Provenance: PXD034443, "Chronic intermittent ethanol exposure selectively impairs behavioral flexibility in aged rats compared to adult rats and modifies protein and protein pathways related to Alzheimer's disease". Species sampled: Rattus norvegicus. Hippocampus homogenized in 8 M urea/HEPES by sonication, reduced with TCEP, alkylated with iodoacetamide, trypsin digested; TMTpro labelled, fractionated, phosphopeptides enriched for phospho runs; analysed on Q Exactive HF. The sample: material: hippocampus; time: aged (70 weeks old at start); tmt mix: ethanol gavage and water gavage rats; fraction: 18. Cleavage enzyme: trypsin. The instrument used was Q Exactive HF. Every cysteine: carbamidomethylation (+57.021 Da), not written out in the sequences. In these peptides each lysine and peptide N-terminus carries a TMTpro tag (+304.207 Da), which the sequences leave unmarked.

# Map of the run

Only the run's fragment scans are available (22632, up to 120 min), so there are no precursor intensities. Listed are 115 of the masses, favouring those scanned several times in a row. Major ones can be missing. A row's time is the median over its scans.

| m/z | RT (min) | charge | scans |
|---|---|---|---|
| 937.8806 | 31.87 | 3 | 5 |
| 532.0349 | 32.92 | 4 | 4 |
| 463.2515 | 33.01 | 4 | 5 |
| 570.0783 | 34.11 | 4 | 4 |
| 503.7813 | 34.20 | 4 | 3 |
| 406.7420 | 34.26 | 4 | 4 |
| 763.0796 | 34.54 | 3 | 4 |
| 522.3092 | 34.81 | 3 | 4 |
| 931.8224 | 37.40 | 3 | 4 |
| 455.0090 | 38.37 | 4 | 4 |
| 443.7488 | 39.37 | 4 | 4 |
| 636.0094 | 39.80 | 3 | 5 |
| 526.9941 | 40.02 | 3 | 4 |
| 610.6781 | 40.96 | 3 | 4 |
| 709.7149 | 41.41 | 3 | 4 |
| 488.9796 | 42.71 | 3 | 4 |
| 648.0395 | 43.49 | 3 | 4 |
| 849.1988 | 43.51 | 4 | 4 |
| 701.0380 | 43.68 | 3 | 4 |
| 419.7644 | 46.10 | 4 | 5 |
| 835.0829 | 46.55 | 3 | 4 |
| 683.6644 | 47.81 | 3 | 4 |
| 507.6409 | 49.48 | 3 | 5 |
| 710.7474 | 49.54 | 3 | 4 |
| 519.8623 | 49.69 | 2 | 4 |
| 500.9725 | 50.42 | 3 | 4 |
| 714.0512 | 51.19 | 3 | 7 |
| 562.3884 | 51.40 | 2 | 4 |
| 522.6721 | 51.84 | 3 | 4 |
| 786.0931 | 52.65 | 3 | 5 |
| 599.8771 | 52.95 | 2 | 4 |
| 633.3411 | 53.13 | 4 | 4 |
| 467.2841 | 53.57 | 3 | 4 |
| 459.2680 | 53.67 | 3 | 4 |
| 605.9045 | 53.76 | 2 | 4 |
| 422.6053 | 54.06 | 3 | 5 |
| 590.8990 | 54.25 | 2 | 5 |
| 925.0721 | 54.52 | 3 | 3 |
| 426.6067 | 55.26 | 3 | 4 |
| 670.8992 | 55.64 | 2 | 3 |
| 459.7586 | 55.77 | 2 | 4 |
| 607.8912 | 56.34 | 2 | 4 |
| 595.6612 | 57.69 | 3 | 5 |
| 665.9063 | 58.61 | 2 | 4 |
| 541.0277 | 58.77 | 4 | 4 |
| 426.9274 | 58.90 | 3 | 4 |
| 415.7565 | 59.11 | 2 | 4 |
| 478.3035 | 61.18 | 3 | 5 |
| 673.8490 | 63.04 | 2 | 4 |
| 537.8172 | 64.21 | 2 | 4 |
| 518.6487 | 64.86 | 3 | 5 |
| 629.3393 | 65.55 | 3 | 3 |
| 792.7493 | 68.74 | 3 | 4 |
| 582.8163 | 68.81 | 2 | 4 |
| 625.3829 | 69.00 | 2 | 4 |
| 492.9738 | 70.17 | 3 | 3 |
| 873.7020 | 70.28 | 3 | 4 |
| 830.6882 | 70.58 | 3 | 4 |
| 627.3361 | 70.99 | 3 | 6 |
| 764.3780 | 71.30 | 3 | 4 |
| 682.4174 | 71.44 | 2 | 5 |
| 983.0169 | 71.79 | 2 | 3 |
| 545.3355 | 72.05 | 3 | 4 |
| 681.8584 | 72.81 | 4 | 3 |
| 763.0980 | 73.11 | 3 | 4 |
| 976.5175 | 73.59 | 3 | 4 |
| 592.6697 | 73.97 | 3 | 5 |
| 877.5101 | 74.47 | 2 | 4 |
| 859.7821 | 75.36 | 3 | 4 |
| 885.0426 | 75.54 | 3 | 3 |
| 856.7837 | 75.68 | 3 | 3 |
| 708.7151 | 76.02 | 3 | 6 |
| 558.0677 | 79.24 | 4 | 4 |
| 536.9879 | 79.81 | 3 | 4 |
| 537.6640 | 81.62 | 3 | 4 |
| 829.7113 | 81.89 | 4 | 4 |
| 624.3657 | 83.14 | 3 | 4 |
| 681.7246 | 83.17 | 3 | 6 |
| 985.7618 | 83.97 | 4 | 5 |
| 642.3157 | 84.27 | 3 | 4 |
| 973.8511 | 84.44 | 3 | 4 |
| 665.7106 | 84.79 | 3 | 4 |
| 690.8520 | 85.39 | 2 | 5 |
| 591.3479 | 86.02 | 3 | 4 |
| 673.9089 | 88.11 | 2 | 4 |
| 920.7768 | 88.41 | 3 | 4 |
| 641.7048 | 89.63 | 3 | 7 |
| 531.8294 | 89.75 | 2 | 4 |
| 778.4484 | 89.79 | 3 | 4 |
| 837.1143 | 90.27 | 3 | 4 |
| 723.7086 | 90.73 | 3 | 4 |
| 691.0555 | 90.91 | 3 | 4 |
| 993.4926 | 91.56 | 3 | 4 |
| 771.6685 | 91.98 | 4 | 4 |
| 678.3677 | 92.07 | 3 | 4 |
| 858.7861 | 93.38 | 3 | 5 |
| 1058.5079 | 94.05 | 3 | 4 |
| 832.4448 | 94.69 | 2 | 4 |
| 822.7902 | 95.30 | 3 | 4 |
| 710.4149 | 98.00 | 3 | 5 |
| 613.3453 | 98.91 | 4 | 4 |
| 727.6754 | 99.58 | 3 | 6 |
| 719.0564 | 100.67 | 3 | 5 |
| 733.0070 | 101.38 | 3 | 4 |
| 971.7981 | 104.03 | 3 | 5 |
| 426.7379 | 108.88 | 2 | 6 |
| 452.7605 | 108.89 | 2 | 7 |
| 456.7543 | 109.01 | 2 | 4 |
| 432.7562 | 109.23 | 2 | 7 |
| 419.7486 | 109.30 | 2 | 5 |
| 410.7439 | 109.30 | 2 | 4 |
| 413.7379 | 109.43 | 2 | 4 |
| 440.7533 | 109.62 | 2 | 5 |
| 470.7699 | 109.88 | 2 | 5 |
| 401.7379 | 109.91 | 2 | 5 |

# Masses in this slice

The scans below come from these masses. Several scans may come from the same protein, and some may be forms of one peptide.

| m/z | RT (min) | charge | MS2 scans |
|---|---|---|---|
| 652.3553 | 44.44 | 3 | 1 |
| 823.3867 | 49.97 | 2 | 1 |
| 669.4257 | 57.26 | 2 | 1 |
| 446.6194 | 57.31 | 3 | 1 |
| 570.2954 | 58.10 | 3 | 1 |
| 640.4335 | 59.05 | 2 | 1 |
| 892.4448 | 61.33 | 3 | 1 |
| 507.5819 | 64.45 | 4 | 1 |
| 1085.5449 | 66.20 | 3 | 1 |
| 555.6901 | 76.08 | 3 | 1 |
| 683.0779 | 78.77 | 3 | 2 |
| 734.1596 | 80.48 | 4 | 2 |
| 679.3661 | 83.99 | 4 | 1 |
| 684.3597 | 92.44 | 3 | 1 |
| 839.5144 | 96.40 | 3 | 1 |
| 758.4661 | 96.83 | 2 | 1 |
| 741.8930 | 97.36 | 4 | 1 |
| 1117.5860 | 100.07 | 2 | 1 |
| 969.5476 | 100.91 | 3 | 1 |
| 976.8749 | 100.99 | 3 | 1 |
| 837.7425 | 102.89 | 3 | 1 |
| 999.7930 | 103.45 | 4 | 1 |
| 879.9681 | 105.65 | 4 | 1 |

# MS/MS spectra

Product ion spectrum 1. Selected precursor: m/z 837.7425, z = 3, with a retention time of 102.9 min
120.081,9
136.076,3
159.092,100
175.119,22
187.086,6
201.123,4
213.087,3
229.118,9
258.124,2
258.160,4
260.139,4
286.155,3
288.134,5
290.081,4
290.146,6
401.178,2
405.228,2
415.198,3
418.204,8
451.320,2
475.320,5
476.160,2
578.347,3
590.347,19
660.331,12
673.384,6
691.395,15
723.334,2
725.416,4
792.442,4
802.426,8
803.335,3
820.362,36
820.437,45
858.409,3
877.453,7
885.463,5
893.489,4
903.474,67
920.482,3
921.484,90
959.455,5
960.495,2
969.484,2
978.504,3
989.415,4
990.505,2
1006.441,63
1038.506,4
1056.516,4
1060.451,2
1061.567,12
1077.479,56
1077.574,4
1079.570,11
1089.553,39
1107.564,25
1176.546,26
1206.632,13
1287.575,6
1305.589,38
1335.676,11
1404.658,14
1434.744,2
Best candidate: GLDTETWVEVAWCELQDR - 0.99
Assigned peaks: y1 175.119 | y2 290.146 | y3 418.204 | y5 660.331 | y6 820.362 | y7 1006.441 | y8 1077.479 | y9 1176.546 | y10 1305.589 | y11 1404.658 | b2 475.320 | b3 590.347 | b4 691.395 | b5 820.437 | b6 921.484 | b7 1107.564 | b8 1206.632 | b9 1335.676 | b10 1434.744 | y3-17 401.178 | y6-17 803.335 | y7-17 989.415 | y8-17 1060.451 | y10-18 1287.575 | b4-18 673.384 | b5-18 802.426 | b6-18 903.474 | b7-18 1089.553 | a5 792.442 | a6 893.489 | a7 1079.570 | int(LD-28) 201.123 | int(LD) 229.118 | int(AW) 258.124 | int(WV-28) 258.160 | int(TW-28) 260.139 | int(WV) 286.155 | int(TW) 288.134 | int(CE) 290.081 | int(WVE) 415.198 | int(WCE) 476.160 | imm(W) 159.092

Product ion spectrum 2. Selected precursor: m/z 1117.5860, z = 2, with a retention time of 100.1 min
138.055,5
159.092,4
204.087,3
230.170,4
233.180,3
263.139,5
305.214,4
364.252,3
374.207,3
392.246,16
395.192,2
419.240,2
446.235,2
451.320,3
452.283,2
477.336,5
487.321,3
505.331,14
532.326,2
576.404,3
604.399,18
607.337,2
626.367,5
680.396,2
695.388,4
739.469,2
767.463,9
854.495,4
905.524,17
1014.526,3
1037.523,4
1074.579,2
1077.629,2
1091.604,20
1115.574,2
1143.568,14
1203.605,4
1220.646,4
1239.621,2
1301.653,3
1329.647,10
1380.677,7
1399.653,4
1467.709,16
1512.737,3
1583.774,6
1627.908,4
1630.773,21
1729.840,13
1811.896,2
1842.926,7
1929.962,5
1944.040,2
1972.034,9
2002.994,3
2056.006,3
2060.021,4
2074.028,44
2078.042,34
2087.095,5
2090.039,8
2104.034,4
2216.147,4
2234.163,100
Best candidate: SIVYSCEWPLYLRPF - 0.99
Assigned peaks: y2 263.139 | y3 419.240 | y4 532.326 | y5 695.388 | y7 905.524 | y8 1091.604 | y9 1220.646 | y10 1380.677 | y11 1467.709 | y12 1630.773 | y13 1729.840 | y14 1842.926 | b1 392.246 | b2 505.331 | b3 604.399 | b4 767.463 | b5 854.495 | b6 1014.526 | b7 1143.568 | b8 1329.647 | b13 1972.034 | y8-17 1074.579 | b2-18 487.321 | a1 364.252 | a2 477.336 | a3 576.404 | a4 739.469 | a7 1115.574 | a8 1301.653 | a13 1944.040 | prec 2234.163 | int(PLY) 374.207 | imm(W) 159.092 | tag ion 305.214

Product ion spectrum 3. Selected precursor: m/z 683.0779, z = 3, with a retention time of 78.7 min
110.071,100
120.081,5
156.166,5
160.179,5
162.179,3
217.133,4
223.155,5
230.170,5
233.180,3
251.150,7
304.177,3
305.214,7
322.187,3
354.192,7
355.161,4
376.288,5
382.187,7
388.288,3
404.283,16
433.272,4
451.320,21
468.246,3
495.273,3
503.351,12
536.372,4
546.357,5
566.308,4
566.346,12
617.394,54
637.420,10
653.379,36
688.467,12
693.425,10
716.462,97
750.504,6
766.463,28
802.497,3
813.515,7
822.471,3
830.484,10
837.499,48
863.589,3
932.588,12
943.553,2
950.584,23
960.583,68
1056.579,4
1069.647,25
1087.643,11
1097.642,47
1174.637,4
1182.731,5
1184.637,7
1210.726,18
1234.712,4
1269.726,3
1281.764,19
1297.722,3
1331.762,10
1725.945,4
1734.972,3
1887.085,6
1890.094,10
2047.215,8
Best candidate: VVNVPFHLALSDK - 0.99
Assigned peaks: y1 451.320 | y2 566.346 | y3 653.379 | y4 766.463 | y5 837.499 | y6 950.584 | y7 1087.643 | y8 1234.712 | y9 1331.762 | y12^2 822.471 | b1 404.283 | b2 503.351 | b3 617.394 | b4 716.462 | b5 813.515 | b6 960.583 | b7 1097.642 | b8 1210.726 | b9 1281.764 | b6-17 943.553 | a1 376.288 | a4 688.467 | a6 932.588 | a7 1069.647 | a8 1182.731 | prec 2047.215 | int(HL-28) 223.155 | int(HL) 251.150 | int(HLA) 322.187 | int(PFH) 382.187 | int(PFHL) 495.273 | int(PFHLA) 566.308 | imm(H) 110.071 | imm(F) 120.081 | tag ion 305.214

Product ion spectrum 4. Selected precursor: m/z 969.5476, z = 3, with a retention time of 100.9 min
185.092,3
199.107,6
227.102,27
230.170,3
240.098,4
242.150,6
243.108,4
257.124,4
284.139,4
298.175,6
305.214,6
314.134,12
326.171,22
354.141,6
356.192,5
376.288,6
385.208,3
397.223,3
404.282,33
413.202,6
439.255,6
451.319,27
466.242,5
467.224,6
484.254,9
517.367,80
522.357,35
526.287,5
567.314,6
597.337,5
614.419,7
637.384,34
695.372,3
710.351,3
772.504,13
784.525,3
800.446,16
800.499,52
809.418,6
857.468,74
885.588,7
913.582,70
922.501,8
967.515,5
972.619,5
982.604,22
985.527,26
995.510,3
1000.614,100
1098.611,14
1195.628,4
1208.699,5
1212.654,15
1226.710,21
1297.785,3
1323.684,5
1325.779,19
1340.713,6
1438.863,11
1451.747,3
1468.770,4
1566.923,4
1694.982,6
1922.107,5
Best candidate: VLPWLSPEVLQQNLQGYDAK - 0.99
Assigned peaks: y1 451.319 | y2 522.357 | y3 637.384 | y4 800.446 | y5 857.468 | y6 985.527 | y7 1098.611 | y8 1212.654 | y9 1340.713 | y10 1468.770 | y18^2 1195.628 | b1 404.282 | b2 517.367 | b3 614.419 | b4 800.499 | b5 913.582 | b6 1000.614 | b8 1226.710 | b9 1325.779 | b10 1438.863 | b11 1566.923 | b12 1694.982 | b14 1922.107 | y6-18 967.515 | y9-17 1323.684 | y10-17 1451.747 | b6-18 982.604 | b8-18 1208.699 | a1 376.288 | a4 772.504 | a5 885.588 | a6 972.619 | a9 1297.785 | int(SP) 185.092 | int(PE-28) 199.107 | int(PE) 227.102 | int(LQ) 242.150 | int(QN) 243.108 | int(QQ) 257.124 | int(PW) 284.139 | int(LSP) 298.175 | int(SPE) 314.134 | int(PEV) 326.171 | int(QNL) 356.192 | int(LPW) 397.223 | int(SPEV) 413.202 | int(PEVL) 439.255 | int(PWLS) 484.254 | int(PEVLQ) 567.314 | int(PEVLQQ) 695.372 | int(PWLSPE) 710.351 | tag ion 305.214

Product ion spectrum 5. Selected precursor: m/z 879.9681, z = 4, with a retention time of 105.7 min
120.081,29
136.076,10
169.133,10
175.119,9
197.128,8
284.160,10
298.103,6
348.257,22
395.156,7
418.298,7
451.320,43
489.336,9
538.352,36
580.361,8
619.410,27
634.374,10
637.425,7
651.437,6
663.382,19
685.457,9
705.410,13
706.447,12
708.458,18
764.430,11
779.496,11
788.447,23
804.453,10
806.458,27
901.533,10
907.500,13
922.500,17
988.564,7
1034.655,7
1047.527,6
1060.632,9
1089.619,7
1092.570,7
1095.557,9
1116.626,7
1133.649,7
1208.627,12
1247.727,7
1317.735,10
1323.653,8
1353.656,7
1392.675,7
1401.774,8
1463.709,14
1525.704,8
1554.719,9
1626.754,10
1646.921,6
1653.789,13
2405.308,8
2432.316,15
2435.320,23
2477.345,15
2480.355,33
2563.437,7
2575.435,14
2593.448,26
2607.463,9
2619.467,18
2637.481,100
Best candidate: ETVATLSQIPVSIFVTGDSGNGMSSFINALR via the M+1 peak - 0.90
Assigned peaks: y1 175.119 | y8 907.500 | y10 1095.557 | y13 1353.656 | y15 1525.704 | y16 1626.754 | b3 634.374 | b4 705.410 | b5 806.458 | b9 1247.727 | b5-18 788.447 | b6-18 901.533 | b7-18 988.564 | b8-18 1116.626 | int(PVS) 284.160 | imm(F) 120.081

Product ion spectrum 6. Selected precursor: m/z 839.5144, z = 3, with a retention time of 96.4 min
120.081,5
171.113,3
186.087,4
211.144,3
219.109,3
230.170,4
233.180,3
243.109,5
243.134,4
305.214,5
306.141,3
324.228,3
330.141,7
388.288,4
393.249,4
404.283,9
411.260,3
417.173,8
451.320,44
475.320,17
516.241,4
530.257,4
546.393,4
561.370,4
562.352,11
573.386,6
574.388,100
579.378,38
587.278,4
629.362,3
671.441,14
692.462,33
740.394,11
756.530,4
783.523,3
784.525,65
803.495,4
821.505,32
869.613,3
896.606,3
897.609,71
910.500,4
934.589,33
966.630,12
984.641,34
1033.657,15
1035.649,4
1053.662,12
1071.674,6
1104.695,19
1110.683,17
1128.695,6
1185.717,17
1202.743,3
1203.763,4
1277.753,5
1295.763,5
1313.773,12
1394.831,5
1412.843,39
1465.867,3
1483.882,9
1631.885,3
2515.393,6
Best candidate: VAVPLLSSGGQVAVLELQK - 0.99
Assigned peaks: y1 451.320 | y2 579.378 | y3 692.462 | y4 821.505 | y4^2 411.260 | y5 934.589 | y6 1033.657 | y7 1104.695 | y8 1203.763 | b1 404.283 | b2 475.320 | b3 574.388 | b4 671.441 | b5 784.525 | b6 897.609 | b7 984.641 | b8 1071.674 | b9 1128.695 | b10 1185.717 | b11 1313.773 | b12 1412.843 | b13 1483.882 | y2-18 561.370 | y2-17 562.352 | y4-18 803.495 | b7-18 966.630 | b8-18 1053.662 | b9-18 1110.683 | b11-18 1295.763 | b12-18 1394.831 | b13-18 1465.867 | a3 546.393 | a5 756.530 | a6 869.613 | int(AV) 171.113 | int(GQ) 186.087 | int(PL) 211.144 | int(GGQ) 243.109 | int(LE) 243.134 | int(PLL) 324.228 | int(SGGQ) 330.141 | tag ion 305.214

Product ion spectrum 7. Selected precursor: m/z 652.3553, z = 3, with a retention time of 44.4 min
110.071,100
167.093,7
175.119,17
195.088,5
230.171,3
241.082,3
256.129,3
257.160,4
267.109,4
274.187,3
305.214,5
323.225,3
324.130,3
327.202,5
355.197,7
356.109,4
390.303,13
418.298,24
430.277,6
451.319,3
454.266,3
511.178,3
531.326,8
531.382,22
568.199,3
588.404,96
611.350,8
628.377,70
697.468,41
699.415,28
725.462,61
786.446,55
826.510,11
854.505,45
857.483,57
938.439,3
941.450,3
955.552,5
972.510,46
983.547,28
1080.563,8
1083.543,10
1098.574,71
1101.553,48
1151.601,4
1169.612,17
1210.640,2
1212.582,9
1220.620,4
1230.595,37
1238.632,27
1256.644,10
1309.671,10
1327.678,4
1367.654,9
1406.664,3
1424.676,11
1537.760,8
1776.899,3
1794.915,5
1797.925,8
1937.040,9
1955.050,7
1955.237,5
Best candidate: IIGHEEDASAPTGVVR - 0.99
Assigned peaks: y1 175.119 | y2 274.187 | y4 430.277 | y5 531.326 | y6 628.377 | y7 699.415 | y8 786.446 | y9 857.483 | y10 972.510 | y11 1101.553 | y12 1230.595 | y13 1367.654 | y14 1424.676 | y15 1537.760 | b1 418.298 | b2 531.382 | b3 588.404 | b4 725.462 | b5 854.505 | b6 983.547 | b7 1098.574 | b8 1169.612 | b9 1256.644 | b10 1327.678 | y2-17 257.160 | y6-17 611.350 | y11-18 1083.543 | y12-18 1212.582 | y14-18 1406.664 | b7-18 1080.563 | b8-18 1151.601 | b9-18 1238.632 | b10-18 1309.671 | a1 390.303 | a4 697.468 | a5 826.510 | a6 955.552 | prec 1955.050 | int(GH-28) 167.093 | int(GH) 195.088 | int(SAP) 256.129 | int(HE) 267.109 | int(GHE) 324.130 | int(PTGV) 355.197 | int(PTGVV) 454.266 | int(HEED) 511.178 | imm(H) 110.071 | tag ion 305.214

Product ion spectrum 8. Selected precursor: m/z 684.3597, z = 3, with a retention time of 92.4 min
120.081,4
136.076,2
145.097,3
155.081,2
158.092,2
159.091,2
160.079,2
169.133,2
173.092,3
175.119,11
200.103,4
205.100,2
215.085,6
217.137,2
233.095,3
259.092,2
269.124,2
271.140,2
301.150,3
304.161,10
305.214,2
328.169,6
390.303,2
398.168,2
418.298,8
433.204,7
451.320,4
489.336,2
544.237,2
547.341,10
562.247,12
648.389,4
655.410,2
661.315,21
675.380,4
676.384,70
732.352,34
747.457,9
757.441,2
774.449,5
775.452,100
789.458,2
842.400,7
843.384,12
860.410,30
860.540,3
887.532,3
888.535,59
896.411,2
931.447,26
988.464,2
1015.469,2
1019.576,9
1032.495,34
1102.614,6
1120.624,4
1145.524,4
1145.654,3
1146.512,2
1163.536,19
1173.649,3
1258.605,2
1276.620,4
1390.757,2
Best candidate: IEEVLMTAQAVEEER - 0.99
Assigned peaks: y1 175.119 | y2 304.161 | y3 433.204 | y4 562.247 | y5 661.315 | y6 732.352 | y7 860.410 | y8 931.447 | y9 1032.495 | y10 1163.536 | y11 1276.620 | b1 418.298 | b2 547.341 | b3 676.384 | b4 775.452 | b5 888.535 | b6 1019.576 | b7 1120.624 | b10 1390.757 | y1-17 158.092 | y4-18 544.237 | y7-18 842.400 | y7-17 843.384 | y9-17 1015.469 | y10-18 1145.524 | y10-17 1146.512 | y11-18 1258.605 | b4-18 757.441 | b7-18 1102.614 | b8-18 1173.649 | a1 390.303 | a3 648.389 | a4 747.457 | a5 860.540 | int(TA-28) 145.097 | int(TA-18) 155.081 | int(TA) 173.092 | int(AQ) 200.103 | int(MT-28) 205.100 | int(MT-18) 215.085 | int(MT) 233.095 | int(EE) 259.092 | int(AQA) 271.140 | int(TAQ) 301.150 | tag ion 305.214

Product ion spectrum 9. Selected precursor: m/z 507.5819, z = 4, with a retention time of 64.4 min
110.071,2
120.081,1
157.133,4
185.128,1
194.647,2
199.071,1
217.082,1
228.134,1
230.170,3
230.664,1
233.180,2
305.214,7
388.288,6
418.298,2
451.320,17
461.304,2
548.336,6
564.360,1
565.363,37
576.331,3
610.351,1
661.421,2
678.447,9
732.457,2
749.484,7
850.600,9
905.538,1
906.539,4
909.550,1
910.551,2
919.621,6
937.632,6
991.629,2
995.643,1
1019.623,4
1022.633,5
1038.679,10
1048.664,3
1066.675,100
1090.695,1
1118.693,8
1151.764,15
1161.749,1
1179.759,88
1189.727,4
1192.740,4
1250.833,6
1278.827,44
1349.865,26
Best candidate: LKSEIVALNK - 0.99
Assigned peaks: y1 451.320 | y2 565.363 | y3 678.447 | y4 749.484 | b1 418.298 | b2 850.600 | b3 937.632 | b4 1066.675 | b5 1179.759 | b6 1278.827 | b7 1349.865 | y2-17 548.336 | y3-17 661.421 | y4-17 732.457 | b3-18 919.621 | b4-18 1048.664 | b5-18 1161.749 | a4 1038.679 | a5 1151.764 | a6 1250.833 | int(AL-28) 157.133 | int(AL) 185.128 | int(SE-18) 199.071 | int(SE) 217.082 | int(LN) 228.134 | tag ion 305.214

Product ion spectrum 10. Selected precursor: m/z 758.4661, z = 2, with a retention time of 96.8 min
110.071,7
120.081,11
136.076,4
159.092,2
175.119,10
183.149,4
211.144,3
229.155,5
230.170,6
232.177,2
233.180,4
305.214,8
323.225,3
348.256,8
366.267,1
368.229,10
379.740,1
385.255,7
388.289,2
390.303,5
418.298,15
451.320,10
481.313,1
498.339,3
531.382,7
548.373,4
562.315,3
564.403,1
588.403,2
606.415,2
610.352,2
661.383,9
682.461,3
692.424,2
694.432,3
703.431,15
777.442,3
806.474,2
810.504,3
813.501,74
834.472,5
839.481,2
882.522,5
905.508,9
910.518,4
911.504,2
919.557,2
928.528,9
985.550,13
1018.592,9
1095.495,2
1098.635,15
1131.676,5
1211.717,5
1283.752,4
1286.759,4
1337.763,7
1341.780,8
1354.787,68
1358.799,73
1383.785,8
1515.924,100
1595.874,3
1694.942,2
Best candidate: LIGN(+0.98)MALLPIR - 0.99
Assigned peaks: y1 175.119 | y3 385.255 | y4 498.339 | y6 682.461 | y7 813.501 | y8 928.528 | y9 985.550 | y10 1098.635 | b1 418.298 | b2 531.382 | b3 588.403 | b4 703.431 | b5 834.472 | b6 905.508 | b7 1018.592 | b8 1131.676 | y3-17 368.229 | y4-17 481.313 | y8-17 911.504 | a1 390.303 | a5 806.474 | prec 1515.924 | tag ion 305.214

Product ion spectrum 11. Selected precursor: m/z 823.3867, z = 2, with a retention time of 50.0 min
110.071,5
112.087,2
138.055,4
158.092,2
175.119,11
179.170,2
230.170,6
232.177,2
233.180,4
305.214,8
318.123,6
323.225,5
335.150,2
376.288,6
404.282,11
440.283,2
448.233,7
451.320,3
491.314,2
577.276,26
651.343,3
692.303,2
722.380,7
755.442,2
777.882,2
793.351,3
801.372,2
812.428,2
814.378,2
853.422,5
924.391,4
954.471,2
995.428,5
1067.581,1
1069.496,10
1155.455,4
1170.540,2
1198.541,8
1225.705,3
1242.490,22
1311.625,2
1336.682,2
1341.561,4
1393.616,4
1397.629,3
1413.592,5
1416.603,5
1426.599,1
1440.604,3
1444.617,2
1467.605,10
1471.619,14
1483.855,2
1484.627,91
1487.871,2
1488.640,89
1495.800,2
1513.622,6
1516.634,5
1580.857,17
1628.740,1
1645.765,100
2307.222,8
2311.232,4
Best candidate: VSCAMTDEICR - 0.99
Assigned peaks: y1 175.119 | y2 335.150 | y3 448.233 | y4 577.276 | y5 692.303 | y6 793.351 | y7 924.391 | y8 995.428 | y9 1155.455 | y10 1242.490 | b1 404.282 | b2 491.314 | b3 651.343 | b4 722.380 | b5 853.422 | b6 954.471 | b7 1069.496 | b8 1198.541 | b9 1311.625 | y1-17 158.092 | y2-17 318.123 | a1 376.288 | a8 1170.540 | prec-18^2 814.378 | prec 1645.765 | imm(R-17) 112.087 | tag ion 305.214

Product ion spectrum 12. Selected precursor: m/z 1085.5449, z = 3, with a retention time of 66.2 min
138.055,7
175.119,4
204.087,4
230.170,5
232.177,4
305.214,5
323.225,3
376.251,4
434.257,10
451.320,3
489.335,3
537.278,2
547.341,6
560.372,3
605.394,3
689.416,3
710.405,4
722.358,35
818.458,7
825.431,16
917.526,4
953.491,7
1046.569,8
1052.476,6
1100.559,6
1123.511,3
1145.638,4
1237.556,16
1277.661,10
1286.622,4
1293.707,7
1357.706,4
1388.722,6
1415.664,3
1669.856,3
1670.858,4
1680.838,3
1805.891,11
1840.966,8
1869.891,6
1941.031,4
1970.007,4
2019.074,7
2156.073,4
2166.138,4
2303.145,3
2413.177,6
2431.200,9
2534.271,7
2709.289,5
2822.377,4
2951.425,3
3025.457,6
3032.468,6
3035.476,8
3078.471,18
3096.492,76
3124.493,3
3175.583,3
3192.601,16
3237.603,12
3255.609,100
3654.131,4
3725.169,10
Best candidate: EIYDQFGEEGLKGGAGGTDGQGGTFR - 0.99
Assigned peaks: y1 175.119 | y5 537.278 | y7 722.358 | y11 1052.476 | y12 1123.511 | y14 1237.556 | y15 1669.856 | b1 434.257 | b2 547.341 | b3 710.405 | b4 825.431 | b5 953.491 | b6 1100.559 | b8 1286.622 | b9 1415.664 | y22-17 2413.177 | tag ion 305.214 | y15+i 1670.858

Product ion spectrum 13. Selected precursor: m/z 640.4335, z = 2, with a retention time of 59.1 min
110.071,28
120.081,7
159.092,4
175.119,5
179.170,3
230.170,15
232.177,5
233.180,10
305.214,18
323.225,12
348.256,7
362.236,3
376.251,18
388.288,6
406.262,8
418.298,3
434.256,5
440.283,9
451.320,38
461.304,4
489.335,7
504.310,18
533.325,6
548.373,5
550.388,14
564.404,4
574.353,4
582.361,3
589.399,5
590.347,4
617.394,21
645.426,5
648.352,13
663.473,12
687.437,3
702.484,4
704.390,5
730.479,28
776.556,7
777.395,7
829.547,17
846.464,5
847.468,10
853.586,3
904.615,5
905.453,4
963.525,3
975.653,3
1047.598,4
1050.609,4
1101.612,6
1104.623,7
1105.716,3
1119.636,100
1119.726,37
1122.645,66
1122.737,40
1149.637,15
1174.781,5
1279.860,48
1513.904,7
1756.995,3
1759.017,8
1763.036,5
Best candidate: IAAGIVK - 0.45; LAAGLVK - 0.45
Assigned peaks (best match): y1 451.320 | y2 550.388 | y3 663.473 | b1 418.298 | b2 489.335 | b4 617.394 | b5 730.479 | b6 829.547 | y4-18 702.484 | a4 589.399 | prec 1279.860 | tag ion 305.214

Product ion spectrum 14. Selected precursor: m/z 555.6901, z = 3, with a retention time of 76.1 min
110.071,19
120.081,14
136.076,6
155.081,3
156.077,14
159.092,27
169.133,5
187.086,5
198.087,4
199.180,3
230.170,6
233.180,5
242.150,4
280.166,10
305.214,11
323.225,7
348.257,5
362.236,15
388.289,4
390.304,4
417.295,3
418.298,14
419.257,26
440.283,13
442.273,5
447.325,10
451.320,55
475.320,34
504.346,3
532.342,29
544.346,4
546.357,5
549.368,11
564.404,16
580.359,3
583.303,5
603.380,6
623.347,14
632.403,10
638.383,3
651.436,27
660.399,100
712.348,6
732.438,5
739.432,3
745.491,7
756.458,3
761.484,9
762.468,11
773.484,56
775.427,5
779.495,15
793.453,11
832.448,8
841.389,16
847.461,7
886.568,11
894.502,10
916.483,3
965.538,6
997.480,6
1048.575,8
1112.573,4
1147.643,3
Best candidate: NLQLIQSIK - 0.99
Assigned peaks: y1 451.320 | y2 564.404 | y3 651.436 | y4 779.495 | b1 419.257 | b2 532.342 | b3 660.399 | b4 773.484 | b5 886.568 | y4-18 761.484 | y4-17 762.468 | b4-17 756.458 | a2 504.346 | a3 632.403 | a4 745.491 | int(LQ) 242.150 | tag ion 305.214

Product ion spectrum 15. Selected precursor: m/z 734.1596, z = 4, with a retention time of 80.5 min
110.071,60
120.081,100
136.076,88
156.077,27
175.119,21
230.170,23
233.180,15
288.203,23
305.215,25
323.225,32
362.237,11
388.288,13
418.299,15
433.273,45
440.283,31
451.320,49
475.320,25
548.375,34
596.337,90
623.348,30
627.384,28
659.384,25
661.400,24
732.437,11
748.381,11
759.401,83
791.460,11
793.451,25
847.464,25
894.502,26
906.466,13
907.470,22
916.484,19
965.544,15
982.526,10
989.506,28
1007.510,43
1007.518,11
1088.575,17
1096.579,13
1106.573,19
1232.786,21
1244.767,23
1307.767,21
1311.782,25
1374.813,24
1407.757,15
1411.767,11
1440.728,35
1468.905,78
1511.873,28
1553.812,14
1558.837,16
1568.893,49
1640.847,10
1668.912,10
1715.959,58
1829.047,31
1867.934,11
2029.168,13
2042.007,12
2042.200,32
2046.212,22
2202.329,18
Best candidate: QYYFTVLFGHEGQKPLELR - 0.99
Assigned peaks: y1 175.119 | y2 288.203 | y5 627.384 | y8 1244.767 | b1 433.273 | b2 596.337 | b3 759.401 | b4 906.466 | b5 1007.518 | b5-18 989.506 | b6-18 1088.575 | imm(H) 110.071 | imm(F) 120.081 | imm(Y) 136.076 | tag ion 305.215

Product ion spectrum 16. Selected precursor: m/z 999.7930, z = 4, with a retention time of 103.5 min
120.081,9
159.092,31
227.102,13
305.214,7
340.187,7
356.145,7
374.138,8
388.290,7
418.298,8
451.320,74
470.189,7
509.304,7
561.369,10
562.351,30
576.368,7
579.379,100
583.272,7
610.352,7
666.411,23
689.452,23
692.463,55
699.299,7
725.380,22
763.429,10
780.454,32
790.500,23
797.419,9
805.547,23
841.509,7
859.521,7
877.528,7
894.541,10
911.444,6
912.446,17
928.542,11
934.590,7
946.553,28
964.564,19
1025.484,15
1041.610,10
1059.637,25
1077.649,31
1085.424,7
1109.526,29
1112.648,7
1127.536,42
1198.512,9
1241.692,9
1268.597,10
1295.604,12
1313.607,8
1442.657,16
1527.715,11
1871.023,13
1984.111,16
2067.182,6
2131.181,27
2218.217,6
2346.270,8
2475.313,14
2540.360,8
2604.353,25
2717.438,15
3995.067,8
Best candidate: LTGLTSSIPEM(+15.99)ILGHLFSQEELSGNSELIQK - 0.99
Assigned peaks: y1 451.320 | y2 579.379 | y3 692.463 | y4 805.547 | y5 934.590 | b1 418.298 | b3 576.368 | b4 689.452 | b5 790.500 | b6 877.528 | b7 964.564 | b8 1077.649 | b15 1871.023 | b16 1984.111 | b17 2131.181 | b18 2218.217 | b19 2346.270 | b20 2475.313 | b21 2604.353 | b22 2717.438 | y2-18 561.369 | y2-17 562.351 | b6-18 859.521 | b7-18 946.553 | b8-18 1059.637 | b17-64 2067.182 | b21-64 2540.360 | int(PE) 227.102 | int(IPE) 340.187 | int(PEM(+15.99)) 374.138 | imm(F) 120.081 | tag ion 305.214

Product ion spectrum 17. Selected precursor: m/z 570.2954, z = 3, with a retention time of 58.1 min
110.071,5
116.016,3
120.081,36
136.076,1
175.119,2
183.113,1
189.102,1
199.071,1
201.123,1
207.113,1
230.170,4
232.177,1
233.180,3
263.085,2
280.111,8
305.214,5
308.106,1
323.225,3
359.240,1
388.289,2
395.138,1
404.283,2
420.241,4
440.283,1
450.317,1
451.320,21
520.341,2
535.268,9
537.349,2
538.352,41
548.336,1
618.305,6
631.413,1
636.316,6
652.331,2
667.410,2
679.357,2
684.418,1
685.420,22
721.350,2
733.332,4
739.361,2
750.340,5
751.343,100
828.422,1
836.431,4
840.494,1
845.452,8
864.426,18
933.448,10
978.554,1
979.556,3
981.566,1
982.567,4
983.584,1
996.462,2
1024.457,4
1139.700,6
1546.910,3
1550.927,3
Best candidate: DDTDICFSK - 0.99
Assigned peaks: y1 451.320 | y2 538.352 | y3 685.420 | y4 845.452 | b1 420.241 | b2 535.268 | b3 636.316 | b4 751.343 | b5 864.426 | b6 1024.457 | y2-18 520.341 | y3-18 667.410 | y4-17 828.422 | b3-18 618.305 | b4-18 733.332 | a5 836.431 | a6 996.462 | int(CF-28) 280.111 | int(CF) 308.106 | int(CFS) 395.138 | imm(F) 120.081 | tag ion 305.214

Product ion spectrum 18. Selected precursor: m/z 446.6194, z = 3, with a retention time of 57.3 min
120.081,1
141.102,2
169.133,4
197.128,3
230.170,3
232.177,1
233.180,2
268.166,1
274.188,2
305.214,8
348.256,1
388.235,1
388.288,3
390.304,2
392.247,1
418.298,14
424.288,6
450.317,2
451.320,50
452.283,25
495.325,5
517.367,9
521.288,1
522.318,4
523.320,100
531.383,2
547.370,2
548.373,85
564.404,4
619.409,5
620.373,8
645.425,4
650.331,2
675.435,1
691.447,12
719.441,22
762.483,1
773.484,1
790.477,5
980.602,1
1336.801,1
Best candidate: FAPVAPK - 0.99
Assigned peaks: y1 451.320 | y2 548.373 | y3 619.409 | b1 452.283 | b2 523.320 | b3 620.373 | b4 719.441 | b5 790.477 | a1 424.288 | a2 495.325 | a4 691.447 | a5 762.483 | int(PV-28) 169.133 | int(PV) 197.128 | int(APV) 268.166 | imm(F) 120.081 | tag ion 305.214

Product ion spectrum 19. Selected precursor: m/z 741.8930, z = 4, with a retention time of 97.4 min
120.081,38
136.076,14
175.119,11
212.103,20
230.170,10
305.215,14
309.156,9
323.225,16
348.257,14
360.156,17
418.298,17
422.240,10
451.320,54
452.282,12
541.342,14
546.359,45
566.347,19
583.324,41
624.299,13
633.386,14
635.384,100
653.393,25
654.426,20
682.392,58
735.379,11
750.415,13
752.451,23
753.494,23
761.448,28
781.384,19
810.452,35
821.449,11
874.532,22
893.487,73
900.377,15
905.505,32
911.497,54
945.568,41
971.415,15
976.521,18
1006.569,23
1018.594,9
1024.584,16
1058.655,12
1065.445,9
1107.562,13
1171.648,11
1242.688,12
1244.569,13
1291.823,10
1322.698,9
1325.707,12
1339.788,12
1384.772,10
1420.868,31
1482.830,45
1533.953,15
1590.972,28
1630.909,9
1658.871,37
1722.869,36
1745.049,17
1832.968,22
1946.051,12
Best candidate: FMVQTIFAPPNISDM(+15.99)EAVW(+15.99)K - 0.70; FMVQTIFAPP(+15.99)NISDMEAVW(+15.99)K - 0.10; FMVQTIFAP(+15.99)PNISDMEAVW(+15.99)K - 0.10
Assigned peaks (best match): y1 451.320 | y2 653.393 | y12 1722.869 | b1 452.282 | b2 583.324 | b3 682.392 | b4 810.452 | b5 911.497 | b6 1024.584 | b7 1171.648 | b8 1242.688 | y2-18 635.384 | y12-64 1658.871 | b5-18 893.487 | b6-18 1006.569 | int(PPN) 309.156 | int(PPNI) 422.240 | int(PPNISD) 624.299 | imm(F) 120.081 | tag ion 305.215

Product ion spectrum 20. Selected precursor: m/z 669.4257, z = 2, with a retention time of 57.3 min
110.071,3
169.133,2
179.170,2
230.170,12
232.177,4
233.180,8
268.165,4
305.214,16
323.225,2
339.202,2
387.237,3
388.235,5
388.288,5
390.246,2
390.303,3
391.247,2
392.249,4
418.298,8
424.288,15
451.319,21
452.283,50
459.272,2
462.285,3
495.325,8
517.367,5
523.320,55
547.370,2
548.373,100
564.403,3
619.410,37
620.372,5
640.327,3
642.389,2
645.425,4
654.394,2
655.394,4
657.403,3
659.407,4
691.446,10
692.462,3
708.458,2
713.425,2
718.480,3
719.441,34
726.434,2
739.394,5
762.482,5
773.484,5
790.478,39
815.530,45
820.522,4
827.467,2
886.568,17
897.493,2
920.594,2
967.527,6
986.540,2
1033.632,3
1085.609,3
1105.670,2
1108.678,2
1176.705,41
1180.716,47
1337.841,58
Same neutral mass as scan 18, at another charge and at about the same time. Recurring here: scan 18's b1, b2, b3, b4, b5, y1, y2 and y3.
Best candidate: FAPVAPK - 0.99
Assigned peaks: y1 451.319 | y2 548.373 | y3 619.410 | y4 718.480 | y5 815.530 | y6 886.568 | b1 452.283 | b2 523.320 | b3 620.372 | b4 719.441 | b5 790.478 | a1 424.288 | a2 495.325 | a4 691.446 | a5 762.482 | prec 1337.841 | int(APV) 268.165 | int(APVA) 339.202 | tag ion 305.214

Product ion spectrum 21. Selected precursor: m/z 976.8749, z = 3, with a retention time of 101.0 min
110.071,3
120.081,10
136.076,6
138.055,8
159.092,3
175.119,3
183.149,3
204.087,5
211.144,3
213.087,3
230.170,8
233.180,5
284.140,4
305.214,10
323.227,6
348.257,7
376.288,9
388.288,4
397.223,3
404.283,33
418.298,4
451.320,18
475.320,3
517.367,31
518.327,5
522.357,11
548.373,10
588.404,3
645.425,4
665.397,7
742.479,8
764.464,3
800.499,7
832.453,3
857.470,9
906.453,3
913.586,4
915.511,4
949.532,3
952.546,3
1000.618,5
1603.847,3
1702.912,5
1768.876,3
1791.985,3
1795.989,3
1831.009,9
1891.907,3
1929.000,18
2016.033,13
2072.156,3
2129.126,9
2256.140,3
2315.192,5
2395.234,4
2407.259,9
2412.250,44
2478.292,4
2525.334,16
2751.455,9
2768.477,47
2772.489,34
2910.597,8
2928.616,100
Best candidate: none found

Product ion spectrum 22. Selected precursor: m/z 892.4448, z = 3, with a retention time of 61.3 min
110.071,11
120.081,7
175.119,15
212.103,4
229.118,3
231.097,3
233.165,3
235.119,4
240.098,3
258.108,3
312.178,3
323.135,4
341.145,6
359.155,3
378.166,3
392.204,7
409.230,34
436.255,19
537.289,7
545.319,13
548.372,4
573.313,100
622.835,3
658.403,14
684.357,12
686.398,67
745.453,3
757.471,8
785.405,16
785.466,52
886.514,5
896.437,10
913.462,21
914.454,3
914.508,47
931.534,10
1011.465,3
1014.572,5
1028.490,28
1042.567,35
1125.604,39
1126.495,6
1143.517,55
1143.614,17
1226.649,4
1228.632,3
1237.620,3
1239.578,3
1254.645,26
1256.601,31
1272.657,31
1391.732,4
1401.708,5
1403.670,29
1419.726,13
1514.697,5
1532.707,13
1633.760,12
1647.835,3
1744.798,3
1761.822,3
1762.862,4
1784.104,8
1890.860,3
Best candidate: MHIVEQTEFIDDQTFQPHR - 0.99
Assigned peaks: y1 175.119 | y2 312.178 | y3 409.230 | y4 537.289 | y5 684.357 | y6 785.405 | y7 913.462 | y8 1028.490 | y9 1143.517 | y10 1256.601 | y11 1403.670 | y12 1532.707 | y13 1633.760 | y14 1761.822 | y15 1890.860 | b1 436.255 | b2 573.313 | b3 686.398 | b4 785.466 | b5 914.508 | b6 1042.567 | b7 1143.614 | b8 1272.657 | b9 1419.726 | b11 1647.835 | b12 1762.862 | y3-17 392.204 | y7-17 896.437 | y8-17 1011.465 | y9-17 1126.495 | y10-17 1239.578 | y12-18 1514.697 | y14-17 1744.798 | b7-18 1125.604 | b8-18 1254.645 | b9-18 1401.708 | a2 545.319 | a3 658.403 | a4 757.471 | a5 886.514 | a6 1014.572 | a9 1391.732 | int(VE) 229.118 | int(TE) 231.097 | int(PH) 235.119 | int(EQ-18) 240.098 | int(EQ) 258.108 | int(EQT-18) 341.145 | int(EQT) 359.155 | int(TEF) 378.166 | imm(H) 110.071 | imm(F) 120.081

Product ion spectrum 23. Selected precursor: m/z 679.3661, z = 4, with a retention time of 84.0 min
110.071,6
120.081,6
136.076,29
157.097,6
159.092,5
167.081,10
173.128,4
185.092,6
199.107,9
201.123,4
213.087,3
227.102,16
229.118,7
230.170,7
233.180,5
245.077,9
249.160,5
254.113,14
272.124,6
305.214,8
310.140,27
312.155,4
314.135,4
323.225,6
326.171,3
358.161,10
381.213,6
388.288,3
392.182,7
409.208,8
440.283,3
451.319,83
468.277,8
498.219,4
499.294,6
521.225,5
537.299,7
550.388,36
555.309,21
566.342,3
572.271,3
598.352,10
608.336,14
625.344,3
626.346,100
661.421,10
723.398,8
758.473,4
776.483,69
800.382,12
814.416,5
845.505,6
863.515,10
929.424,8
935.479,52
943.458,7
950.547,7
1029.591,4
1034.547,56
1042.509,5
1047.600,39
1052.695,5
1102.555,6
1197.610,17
Best candidate: YSAPPDVYLDEIPSSPEVK - 0.99
Assigned peaks: y1 451.319 | y2 550.388 | y4 776.483 | y5 863.515 | y6 950.547 | y7 1047.600 | b1 468.277 | b2 555.309 | b3 626.346 | b4 723.398 | b6 935.479 | b7 1034.547 | b8 1197.610 | y3-18 661.421 | y4-18 758.473 | y5-18 845.505 | y7-18 1029.591 | b2-18 537.299 | b3-18 608.336 | a1 440.283 | a3 598.352 | int(PS-28) 157.097 | int(PS-18) 167.081 | int(PS) 185.092 | int(PE-28) 199.107 | int(LD-28) 201.123 | int(PD) 213.087 | int(PE) 227.102 | int(LD) 229.118 | int(DE) 245.077 | int(PSS-18) 254.113 | int(PSS) 272.124 | int(PPD) 310.140 | int(PDV) 312.155 | int(SPE) 314.135 | int(PEV) 326.171 | int(LDE) 358.161 | int(YLD) 392.182 | int(PPDV) 409.208 | int(PSSPE) 498.219 | int(YLDE) 521.225 | int(PPDVY) 572.271 | imm(Y) 136.076 | tag ion 305.214

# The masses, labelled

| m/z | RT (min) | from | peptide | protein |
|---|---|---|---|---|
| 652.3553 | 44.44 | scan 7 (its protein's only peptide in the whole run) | IIGHEEDASAPTGVVR | Irgm (rests on one peptide) |
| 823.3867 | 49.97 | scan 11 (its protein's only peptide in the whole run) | VSCAMTDEICR | Mfn1 (rests on one peptide) |
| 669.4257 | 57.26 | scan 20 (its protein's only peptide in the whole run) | FAPVAPK | Zyx (rests on one peptide) |
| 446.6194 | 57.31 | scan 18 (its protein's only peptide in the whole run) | FAPVAPK | Zyx (rests on one peptide) |
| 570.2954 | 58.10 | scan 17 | DDTDICFSK | Rasgrf2 |
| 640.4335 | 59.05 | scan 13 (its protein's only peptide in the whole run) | IAAGIVK (I or L uncertain) | Zfp648 (rests on one peptide) |
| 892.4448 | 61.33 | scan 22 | MHIVEQTEFIDDQTFQPHR | Arhgap35 |
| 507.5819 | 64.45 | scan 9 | LKSEIVALNK | Rasgrf2 |
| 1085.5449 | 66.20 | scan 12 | EIYDQFGEEGLKGGAGGTDGQGGTFR | Dnajb4 |
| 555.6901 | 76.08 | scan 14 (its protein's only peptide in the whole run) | NLQLIQSIK | Zfp598 (rests on one peptide) |
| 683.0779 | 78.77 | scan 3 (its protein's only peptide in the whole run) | VVNVPFHLALSDK | RCG20240, isoform CRA_a (A6JGQ3) (rests on one peptide) |
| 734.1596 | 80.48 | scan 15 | QYYFTVLFGHEGQKPLELR | Rasgrf2 |
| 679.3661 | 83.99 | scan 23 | YSAPPDVYLDEIPSSPEVK | Wnk2 |
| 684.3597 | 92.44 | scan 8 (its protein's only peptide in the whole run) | IEEVLMTAQAVEEER | Arhgef12 (rests on one peptide) |
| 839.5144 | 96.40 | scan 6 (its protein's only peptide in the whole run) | VAVPLLSSGGQVAVLELQK | Coro7 (rests on one peptide) |
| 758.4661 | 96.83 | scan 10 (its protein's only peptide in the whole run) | LIGN(+0.98)MALLPIR | Arpc3 (rests on one peptide) |
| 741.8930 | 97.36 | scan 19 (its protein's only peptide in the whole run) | FMVQTIFAPPNISDM(+15.99)EAVW(+15.99)K (site uncertain) | Vapa (rests on one peptide) |
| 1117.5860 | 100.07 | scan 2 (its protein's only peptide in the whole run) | SIVYSCEWPLYLRPF | Gla (rests on one peptide) |
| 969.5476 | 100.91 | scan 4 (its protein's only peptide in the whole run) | VLPWLSPEVLQQNLQGYDAK | Strada (rests on one peptide) |
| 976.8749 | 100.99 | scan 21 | unlabelled | - |
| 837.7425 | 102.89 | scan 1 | GLDTETWVEVAWCELQDR | Wnk2 |
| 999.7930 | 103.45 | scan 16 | LTGLTSSIPEM(+15.99)ILGHLFSQEELSGNSELIQK | Ndrg2 |
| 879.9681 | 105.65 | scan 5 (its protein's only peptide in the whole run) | ETVATLSQIPVSIFVTGDSGNGMSSFINALR via the M+1 peak | Irgm (rests on one peptide) |

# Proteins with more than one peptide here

- Scans 1 and 23: 2 peptides of non-specific serine/threonine protein kinase (Wnk2, A0A0G2KAS8). These scans cover residues 212-229 and 1716-1734 of its 2153 residues.
- Scans 5 and 7: 2 peptides of Immunity-related GTPase family M protein (Irgm, Q6AYC2). These scans cover residues 69-115 of its 411 residues.
- Scans 9, 15 and 17: 3 peptides of Ras-specific guanine nucleotide-releasing factor 2 (Rasgrf2, Q99JE4). These scans cover residues 96-114, 178-187 and 621-629 of its 1190 residues.